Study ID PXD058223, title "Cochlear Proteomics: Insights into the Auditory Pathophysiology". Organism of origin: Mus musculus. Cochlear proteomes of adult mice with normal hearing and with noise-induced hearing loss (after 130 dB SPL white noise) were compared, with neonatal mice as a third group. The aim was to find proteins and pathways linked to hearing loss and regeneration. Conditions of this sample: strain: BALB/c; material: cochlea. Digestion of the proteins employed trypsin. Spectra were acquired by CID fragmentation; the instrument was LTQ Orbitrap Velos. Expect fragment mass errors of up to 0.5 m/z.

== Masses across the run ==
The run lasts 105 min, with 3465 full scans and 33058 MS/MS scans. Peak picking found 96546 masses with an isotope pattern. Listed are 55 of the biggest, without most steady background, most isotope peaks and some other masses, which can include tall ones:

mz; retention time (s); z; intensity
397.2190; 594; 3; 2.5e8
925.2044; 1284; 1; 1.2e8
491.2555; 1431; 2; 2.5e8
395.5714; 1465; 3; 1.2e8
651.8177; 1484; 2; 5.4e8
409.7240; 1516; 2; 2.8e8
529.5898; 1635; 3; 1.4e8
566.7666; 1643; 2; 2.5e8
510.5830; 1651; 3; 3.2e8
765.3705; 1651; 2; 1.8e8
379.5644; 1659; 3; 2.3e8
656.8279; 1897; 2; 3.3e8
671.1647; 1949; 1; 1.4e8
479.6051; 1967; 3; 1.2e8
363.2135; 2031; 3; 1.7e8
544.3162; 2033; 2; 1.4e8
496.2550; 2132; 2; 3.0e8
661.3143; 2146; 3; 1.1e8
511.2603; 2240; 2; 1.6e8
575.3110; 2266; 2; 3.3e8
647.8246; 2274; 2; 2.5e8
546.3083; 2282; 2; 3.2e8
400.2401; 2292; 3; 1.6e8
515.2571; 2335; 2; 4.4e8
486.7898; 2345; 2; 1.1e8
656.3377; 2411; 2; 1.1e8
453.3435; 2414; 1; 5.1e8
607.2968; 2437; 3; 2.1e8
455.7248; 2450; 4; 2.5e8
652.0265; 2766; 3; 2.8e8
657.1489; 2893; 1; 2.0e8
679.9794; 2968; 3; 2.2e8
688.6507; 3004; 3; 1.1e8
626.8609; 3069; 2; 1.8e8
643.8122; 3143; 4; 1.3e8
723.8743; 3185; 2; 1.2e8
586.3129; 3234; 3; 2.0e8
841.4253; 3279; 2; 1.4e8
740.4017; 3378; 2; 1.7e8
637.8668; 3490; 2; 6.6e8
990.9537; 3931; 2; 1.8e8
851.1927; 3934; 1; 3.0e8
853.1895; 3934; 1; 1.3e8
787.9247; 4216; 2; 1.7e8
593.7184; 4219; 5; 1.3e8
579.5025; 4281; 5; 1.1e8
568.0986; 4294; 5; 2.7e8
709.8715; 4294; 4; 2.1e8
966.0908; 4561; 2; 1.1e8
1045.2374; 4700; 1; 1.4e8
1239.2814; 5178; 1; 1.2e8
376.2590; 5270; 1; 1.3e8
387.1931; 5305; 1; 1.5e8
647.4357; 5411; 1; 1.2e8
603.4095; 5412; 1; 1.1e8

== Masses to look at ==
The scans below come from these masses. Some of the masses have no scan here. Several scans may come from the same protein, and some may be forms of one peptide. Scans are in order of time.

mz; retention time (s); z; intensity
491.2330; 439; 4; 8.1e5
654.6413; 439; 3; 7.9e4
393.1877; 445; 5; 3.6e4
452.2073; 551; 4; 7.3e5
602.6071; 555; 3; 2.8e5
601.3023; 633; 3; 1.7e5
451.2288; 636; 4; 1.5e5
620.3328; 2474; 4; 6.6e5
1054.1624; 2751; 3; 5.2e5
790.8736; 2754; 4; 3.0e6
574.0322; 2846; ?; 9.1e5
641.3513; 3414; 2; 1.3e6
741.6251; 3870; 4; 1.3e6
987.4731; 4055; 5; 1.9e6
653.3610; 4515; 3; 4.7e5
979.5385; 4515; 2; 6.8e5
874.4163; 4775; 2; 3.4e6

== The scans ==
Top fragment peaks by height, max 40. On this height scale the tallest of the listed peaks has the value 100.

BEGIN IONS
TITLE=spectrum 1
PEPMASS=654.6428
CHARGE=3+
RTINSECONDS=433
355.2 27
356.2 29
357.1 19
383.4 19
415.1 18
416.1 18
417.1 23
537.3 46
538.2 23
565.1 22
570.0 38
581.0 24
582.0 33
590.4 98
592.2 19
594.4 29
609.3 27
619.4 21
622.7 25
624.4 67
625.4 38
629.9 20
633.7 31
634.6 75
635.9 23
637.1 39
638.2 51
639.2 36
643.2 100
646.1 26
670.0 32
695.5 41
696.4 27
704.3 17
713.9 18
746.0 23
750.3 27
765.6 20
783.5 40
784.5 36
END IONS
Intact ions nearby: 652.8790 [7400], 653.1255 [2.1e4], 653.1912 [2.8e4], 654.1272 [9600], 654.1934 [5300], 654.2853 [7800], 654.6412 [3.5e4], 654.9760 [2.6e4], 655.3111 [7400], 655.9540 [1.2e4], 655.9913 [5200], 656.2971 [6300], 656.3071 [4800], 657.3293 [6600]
Peaks accounted for:
537.3  y4
624.4  y5
695.5  y6
590.4  y10++
746.0  y13++
609.3  b5
783.5  b7
570.0  b10++
634.6  b11++
670.0  b12++
Leading candidate: RVSEHSSPEEEASPHQR
Estimated confidence: 99%
Source protein: Protein phosphatase 1 regulatory subunit 1B (Ppp1r1b, Q60829)

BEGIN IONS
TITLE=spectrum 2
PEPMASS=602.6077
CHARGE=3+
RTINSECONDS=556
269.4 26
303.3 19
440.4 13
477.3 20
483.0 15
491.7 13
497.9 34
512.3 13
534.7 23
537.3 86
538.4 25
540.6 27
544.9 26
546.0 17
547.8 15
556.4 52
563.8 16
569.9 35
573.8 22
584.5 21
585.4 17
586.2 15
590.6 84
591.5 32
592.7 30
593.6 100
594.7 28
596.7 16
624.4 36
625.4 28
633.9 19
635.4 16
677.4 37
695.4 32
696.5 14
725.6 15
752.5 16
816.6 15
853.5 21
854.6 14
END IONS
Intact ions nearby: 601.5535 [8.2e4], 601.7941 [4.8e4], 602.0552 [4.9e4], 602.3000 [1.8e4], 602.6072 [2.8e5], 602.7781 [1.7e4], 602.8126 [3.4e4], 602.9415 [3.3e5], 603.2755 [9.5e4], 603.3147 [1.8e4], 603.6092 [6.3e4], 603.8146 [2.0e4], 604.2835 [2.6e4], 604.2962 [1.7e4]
Relative to scan 1, the neutral mass is about 156.11 Da lighter. Recurring here: that scan's y4, y5, y6 and y10++. Moved by the same mass, divided by the ion's charge: that scan's b11++ to 556.4 (b10++ here).
Peaks accounted for:
303.3  y2
440.4  y3
537.3  y4
269.4  y4++
624.4  y5
695.4  y6
477.3  y8++
590.6  y10++
633.9  y11++
677.4  y12++
497.9  y13+++
569.9  y15+++
853.5  b8
556.4  b10++
635.4  b12++
752.5  b14++
816.6  b15++
483.0  b9-H2O++
512.3  a5
596.7  precursor-H2O+++
538.4  y4 13C
854.6  b8 13C
Leading candidate: VSEHSSPEEEASPHQR
Estimated confidence: 99%
Source protein: Protein phosphatase 1 regulatory subunit 1B (Ppp1r1b, Q60829)

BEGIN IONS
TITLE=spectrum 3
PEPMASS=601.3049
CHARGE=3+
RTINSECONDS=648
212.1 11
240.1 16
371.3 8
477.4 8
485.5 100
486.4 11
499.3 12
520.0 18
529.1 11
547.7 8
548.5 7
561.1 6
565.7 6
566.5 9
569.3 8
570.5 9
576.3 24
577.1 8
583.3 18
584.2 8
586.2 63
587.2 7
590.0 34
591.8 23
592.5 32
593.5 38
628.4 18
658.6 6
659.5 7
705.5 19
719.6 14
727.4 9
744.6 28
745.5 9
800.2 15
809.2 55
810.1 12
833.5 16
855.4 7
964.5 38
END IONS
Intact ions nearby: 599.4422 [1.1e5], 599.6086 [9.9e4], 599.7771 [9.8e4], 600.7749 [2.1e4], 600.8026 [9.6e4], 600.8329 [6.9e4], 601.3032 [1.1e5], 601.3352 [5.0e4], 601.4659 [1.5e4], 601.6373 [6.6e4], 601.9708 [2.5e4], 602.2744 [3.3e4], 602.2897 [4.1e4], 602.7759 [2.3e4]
Peaks accounted for:
529.1  y10++
658.6  y13++
809.2  y16++
628.4  y6-NH3
800.2  y16-H2O++
570.5  b12-H2O++ or y5-H2O
727.4  y7-NH3 or b15-H2O++
744.6  y15++ or y7
Leading candidate: GQEGDATSKSPVGEKSPK
Estimated confidence: 90%
Source protein: Periaxin (Prx, O55103)

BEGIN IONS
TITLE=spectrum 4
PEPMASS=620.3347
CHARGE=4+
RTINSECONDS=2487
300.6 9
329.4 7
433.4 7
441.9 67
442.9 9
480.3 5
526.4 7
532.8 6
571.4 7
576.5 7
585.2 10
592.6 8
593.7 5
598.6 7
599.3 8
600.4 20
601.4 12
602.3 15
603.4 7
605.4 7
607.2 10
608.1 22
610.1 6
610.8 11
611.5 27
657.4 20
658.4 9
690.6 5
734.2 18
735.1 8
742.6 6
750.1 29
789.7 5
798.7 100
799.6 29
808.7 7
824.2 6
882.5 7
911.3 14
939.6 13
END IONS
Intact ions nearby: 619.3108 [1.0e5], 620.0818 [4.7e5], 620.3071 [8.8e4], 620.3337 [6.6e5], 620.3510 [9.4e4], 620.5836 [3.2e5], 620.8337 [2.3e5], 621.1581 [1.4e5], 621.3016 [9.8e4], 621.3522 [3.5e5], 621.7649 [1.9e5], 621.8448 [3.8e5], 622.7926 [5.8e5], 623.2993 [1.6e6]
Peaks accounted for:
600.4  y5
300.6  y5++
657.4  y6
329.4  y6++
882.5  y8
734.2  b15++
911.3  b18++
939.6  b19++
798.7  b16++ or y15++
658.4  y6 13C
Leading candidate: LKLPTLGTGSRGEGVEPQGPEAQR as its M+1 isotope
Estimated confidence: 85%
Source protein: Periaxin (Prx, O55103)

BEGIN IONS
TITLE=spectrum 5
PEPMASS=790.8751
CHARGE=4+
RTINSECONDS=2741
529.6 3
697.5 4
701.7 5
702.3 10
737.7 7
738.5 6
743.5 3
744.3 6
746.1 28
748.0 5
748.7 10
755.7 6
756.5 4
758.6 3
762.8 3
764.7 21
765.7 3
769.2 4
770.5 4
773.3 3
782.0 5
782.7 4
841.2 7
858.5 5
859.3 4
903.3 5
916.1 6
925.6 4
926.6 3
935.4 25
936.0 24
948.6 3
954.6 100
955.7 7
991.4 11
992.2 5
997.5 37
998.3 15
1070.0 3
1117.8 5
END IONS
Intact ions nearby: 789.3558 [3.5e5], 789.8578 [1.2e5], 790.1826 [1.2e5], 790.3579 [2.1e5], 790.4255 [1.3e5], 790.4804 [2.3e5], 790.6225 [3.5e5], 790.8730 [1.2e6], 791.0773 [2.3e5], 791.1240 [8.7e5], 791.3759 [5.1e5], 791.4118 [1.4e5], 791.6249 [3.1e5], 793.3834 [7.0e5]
Peaks accounted for:
858.5  y15++
916.1  y16++
935.4  y24+++
954.6  y25+++
997.5  y26+++
925.6  b8
Leading candidate: GLEGPWERPPPLDEPQRDGNSEDQVEGR as its M+1 isotope
Estimated confidence: 70%
Source protein: Protein phosphatase 1 regulatory subunit 1B (Ppp1r1b, Q60829), if the peptide is right

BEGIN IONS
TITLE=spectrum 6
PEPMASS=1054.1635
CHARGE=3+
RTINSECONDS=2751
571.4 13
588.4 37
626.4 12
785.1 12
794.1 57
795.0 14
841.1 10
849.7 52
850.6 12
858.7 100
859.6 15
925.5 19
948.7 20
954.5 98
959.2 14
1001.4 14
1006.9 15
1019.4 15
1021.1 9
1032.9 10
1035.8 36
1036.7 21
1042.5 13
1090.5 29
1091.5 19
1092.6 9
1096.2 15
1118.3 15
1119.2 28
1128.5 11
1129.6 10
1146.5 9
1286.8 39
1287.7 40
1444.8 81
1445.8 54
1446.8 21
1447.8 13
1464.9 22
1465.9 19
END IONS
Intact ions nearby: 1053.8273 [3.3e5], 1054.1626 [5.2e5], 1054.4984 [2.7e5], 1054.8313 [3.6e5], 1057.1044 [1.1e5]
Peaks accounted for:
588.4  y5
1090.5  y10
794.1  y14++
858.7  y15++
1021.1  y18++
1118.3  y20++
841.1  y22+++
954.5  y25+++
925.5  b8
1444.8  b13
1035.8  b18++
1286.8  b23++
1464.9  b26++
785.1  y14-H2O++
1091.5  y10 13C
1445.8  b13 13C
Leading candidate: GLEGPWERPPPLDEPQRDGNSEDQVEGR as its M+1 isotope
Estimated confidence: 85%
Source protein: Protein phosphatase 1 regulatory subunit 1B (Ppp1r1b, Q60829)

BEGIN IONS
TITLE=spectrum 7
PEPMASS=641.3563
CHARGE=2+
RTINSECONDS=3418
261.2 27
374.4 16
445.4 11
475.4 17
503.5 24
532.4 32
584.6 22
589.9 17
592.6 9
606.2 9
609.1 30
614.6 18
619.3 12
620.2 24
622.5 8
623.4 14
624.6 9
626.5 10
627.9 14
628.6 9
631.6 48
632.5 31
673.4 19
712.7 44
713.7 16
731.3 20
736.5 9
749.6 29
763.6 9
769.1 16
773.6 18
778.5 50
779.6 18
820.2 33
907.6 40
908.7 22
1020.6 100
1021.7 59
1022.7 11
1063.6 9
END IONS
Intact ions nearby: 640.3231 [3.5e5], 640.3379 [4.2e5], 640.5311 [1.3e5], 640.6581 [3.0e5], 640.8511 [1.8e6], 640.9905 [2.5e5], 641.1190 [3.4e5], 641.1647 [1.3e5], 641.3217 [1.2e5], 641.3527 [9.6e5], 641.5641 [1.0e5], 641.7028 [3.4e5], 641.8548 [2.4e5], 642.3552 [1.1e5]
Peaks accounted for:
445.4  y4
532.4  y5
631.6  y6
778.5  y7
907.6  y8
1020.6  y9
584.6  y10++
261.2  b2
374.4  b3
749.6  b6
1063.6  b9
475.4  a4
622.5  a5
779.6  y7 13C
908.7  y8 13C
1021.7  y9 13C
Leading candidate: LM[+15.9949]LEFVSNIAK as its M+1 isotope
Estimated confidence: 90%
Next best: MKNTGVYLISR (5%)
The fragments do not clearly separate these candidates.
Source protein: Cochlin (Coch, Q62507)

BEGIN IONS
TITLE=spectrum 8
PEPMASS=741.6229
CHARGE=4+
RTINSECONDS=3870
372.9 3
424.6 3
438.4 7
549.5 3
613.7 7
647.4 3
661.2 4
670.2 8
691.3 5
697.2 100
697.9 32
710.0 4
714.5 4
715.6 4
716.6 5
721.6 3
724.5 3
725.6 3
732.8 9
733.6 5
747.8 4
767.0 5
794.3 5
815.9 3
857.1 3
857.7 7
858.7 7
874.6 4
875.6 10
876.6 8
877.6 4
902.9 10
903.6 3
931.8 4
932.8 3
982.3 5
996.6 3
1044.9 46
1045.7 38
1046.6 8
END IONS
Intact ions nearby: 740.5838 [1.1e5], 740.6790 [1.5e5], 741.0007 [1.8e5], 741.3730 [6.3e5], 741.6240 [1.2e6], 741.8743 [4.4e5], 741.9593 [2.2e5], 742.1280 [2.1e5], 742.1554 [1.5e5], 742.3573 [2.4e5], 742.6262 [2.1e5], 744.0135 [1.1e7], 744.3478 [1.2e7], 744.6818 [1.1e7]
Peaks accounted for:
874.6  y14++
996.6  y16++
1044.9  y17++
697.2  y17+++
902.9  y22+++
875.6  b7
Leading candidate: EKPYFPIPEDC[+57.0215]TFIQN[+0.9840]VPLEDRVR
Estimated confidence: 40%
Next best: EKPYFPIPEDC[+57.0215]TFIQ[+0.9840]NVPLEDRVR (40%)
The fragments leave the site open.
Source protein: Heterogeneous nuclear ribonucleoprotein U (Hnrnpu, Q8VEK3)

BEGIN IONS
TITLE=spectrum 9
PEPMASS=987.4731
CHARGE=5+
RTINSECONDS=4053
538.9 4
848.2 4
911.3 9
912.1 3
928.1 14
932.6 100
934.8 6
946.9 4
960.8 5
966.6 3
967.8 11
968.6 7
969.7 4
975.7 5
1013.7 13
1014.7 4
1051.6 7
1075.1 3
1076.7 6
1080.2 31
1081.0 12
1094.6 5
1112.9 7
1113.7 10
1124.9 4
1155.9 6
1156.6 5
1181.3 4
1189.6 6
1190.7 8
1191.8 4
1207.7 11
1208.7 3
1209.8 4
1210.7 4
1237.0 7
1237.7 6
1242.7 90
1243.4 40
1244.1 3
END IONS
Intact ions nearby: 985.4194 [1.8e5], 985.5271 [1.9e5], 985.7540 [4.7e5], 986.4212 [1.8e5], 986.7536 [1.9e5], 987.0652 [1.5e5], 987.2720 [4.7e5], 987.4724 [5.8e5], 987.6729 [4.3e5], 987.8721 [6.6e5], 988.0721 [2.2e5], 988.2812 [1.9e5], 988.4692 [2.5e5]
Peaks accounted for: -
Leading candidate: no reliable match

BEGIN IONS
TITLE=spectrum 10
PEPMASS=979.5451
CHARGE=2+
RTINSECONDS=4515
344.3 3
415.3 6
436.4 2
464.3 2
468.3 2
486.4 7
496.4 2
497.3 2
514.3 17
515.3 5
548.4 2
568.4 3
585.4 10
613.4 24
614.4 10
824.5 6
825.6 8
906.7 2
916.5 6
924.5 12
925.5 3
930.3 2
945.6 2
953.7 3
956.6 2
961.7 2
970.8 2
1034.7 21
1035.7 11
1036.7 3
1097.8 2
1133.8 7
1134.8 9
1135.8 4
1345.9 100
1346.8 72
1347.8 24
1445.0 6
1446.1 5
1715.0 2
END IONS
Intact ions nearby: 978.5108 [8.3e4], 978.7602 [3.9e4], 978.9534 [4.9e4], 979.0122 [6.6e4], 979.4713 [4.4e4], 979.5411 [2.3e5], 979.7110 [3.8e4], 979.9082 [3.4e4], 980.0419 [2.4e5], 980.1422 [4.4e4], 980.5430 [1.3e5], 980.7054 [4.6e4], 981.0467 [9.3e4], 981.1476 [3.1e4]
Peaks accounted for:
1034.7  y9
1133.8  y10
1345.9  y12
1445.0  y13
930.3  y17++
514.3  b5
613.4  b6
825.6  b8
924.5  b9
1134.8  b11
1715.0  b16
468.3  y4-NH3
496.4  b5-H2O
497.3  b5-NH3
906.7  b9-H2O
415.3  a4
486.4  a5
585.4  a6
970.8  precursor-H2O++
515.3  b5 13C
614.4  b6 13C
925.5  b9 13C
1035.7  y9 13C
1135.8  b11 13C
1346.8  y12 13C
1446.1  y13 13C
Leading candidate: VPDMAVPDVPLPELQLPK
Estimated confidence: 90%
Source protein: Periaxin (Prx, O55103)

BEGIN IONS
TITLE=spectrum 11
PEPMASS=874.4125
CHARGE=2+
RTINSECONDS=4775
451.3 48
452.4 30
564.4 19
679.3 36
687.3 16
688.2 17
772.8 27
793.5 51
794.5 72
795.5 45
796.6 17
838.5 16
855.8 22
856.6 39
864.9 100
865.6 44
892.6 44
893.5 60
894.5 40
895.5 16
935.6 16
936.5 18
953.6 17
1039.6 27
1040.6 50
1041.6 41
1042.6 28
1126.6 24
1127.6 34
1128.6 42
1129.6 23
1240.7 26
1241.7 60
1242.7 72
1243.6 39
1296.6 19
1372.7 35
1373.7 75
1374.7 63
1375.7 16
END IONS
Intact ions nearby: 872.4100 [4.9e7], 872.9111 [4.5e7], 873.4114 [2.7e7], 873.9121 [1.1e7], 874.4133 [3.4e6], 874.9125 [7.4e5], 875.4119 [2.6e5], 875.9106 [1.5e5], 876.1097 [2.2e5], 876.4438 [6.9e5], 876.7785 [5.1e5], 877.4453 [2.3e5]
Peaks accounted for: -
Leading candidate: no peptide assigned

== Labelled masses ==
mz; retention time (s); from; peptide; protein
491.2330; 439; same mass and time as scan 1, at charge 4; RVSEHSSPEEEASPHQR; Ppp1r1b
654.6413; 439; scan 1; RVSEHSSPEEEASPHQR; Ppp1r1b
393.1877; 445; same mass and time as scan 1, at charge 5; RVSEHSSPEEEASPHQR; Ppp1r1b
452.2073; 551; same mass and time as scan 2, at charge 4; VSEHSSPEEEASPHQR; Ppp1r1b
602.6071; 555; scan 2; VSEHSSPEEEASPHQR; Ppp1r1b
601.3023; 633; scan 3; GQEGDATSKSPVGEKSPK; Prx
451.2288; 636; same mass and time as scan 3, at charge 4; GQEGDATSKSPVGEKSPK; Prx
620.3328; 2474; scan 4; LKLPTLGTGSRGEGVEPQGPEAQR as its M+1 isotope; Prx
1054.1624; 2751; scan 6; GLEGPWERPPPLDEPQRDGNSEDQVEGR as its M+1 isotope; Ppp1r1b
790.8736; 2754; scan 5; GLEGPWERPPPLDEPQRDGNSEDQVEGR as its M+1 isotope (uncertain); Ppp1r1b, if the peptide is right
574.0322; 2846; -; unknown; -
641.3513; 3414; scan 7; LM[+15.9949]LEFVSNIAK as its M+1 isotope; Coch
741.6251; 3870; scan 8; EKPYFPIPEDC[+57.0215]TFIQN[+0.9840]VPLEDRVR (site uncertain); Hnrnpu
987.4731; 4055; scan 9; unknown; -
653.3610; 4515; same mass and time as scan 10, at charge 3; VPDMAVPDVPLPELQLPK; Prx
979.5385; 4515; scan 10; VPDMAVPDVPLPELQLPK; Prx
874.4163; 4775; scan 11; unknown; -

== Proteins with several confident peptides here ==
- Scans 1, 2 and 6: 3 peptides of Protein phosphatase 1 regulatory subunit 1B (Ppp1r1b, Q60829). These scans cover residues 40-56 and 151-178 of its 194 residues. Scan 5 may belong here too.
- Scans 3, 4 and 10: 3 peptides of Periaxin (Prx, O55103). These scans cover residues 684-701, 1181-1204 and 1322-1339 of its 1391 residues.